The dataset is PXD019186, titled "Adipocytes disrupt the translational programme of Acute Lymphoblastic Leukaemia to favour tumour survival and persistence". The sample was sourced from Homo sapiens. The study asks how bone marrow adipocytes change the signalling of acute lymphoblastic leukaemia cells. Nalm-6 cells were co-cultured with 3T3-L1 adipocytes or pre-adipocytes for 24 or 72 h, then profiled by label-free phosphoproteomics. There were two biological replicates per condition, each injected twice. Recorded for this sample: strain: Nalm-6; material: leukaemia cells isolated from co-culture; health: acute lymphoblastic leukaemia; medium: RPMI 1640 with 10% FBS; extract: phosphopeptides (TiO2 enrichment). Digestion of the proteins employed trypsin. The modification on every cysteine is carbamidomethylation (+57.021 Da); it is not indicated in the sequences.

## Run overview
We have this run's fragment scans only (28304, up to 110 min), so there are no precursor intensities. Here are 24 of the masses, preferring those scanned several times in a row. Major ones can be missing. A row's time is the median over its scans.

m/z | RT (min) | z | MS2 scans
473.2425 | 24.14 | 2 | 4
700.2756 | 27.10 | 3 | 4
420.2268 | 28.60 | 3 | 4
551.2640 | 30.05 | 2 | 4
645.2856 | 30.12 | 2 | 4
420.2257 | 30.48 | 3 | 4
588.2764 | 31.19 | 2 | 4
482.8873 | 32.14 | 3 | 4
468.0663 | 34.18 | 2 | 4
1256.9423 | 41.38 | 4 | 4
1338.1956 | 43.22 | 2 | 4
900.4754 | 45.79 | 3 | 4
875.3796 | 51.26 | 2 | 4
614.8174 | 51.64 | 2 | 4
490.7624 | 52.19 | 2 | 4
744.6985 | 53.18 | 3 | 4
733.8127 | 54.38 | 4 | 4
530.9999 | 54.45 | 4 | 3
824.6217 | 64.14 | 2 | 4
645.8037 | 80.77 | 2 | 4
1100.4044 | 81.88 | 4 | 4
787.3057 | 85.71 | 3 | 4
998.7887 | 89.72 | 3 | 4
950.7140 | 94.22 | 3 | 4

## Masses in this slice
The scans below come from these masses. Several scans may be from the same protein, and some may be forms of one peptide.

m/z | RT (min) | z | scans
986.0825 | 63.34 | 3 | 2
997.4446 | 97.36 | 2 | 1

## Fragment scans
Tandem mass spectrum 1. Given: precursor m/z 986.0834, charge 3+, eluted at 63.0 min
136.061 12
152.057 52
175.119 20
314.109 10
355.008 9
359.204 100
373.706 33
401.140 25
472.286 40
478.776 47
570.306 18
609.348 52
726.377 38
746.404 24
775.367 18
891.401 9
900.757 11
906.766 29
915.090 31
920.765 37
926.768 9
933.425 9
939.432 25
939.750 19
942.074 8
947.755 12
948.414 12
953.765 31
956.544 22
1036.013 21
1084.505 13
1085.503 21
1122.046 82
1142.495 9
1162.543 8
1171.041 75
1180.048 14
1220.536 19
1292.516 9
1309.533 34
Putative peptide: not identified

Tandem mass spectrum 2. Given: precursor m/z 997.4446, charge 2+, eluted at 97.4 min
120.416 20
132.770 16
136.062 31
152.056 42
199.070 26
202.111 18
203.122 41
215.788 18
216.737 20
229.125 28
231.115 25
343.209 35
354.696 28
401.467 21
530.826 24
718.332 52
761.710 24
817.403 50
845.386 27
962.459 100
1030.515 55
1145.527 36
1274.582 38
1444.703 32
Putative peptide: VPS(ph)WGLEDNVVCSQPAR
Confidence: strong, 90%
Annotation:
- y9, 1030.515
- y6, 718.332
- y7, 817.403
- y11, 1274.582
- y10, 1145.527
- y3, 343.209
- y13, 1444.703

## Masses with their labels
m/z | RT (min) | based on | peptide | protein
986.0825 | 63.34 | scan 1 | unlabelled | -
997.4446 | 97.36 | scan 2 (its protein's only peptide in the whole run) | VPS(ph)WGLEDNVVCSQPAR | TAX1BP1 (rests on one peptide)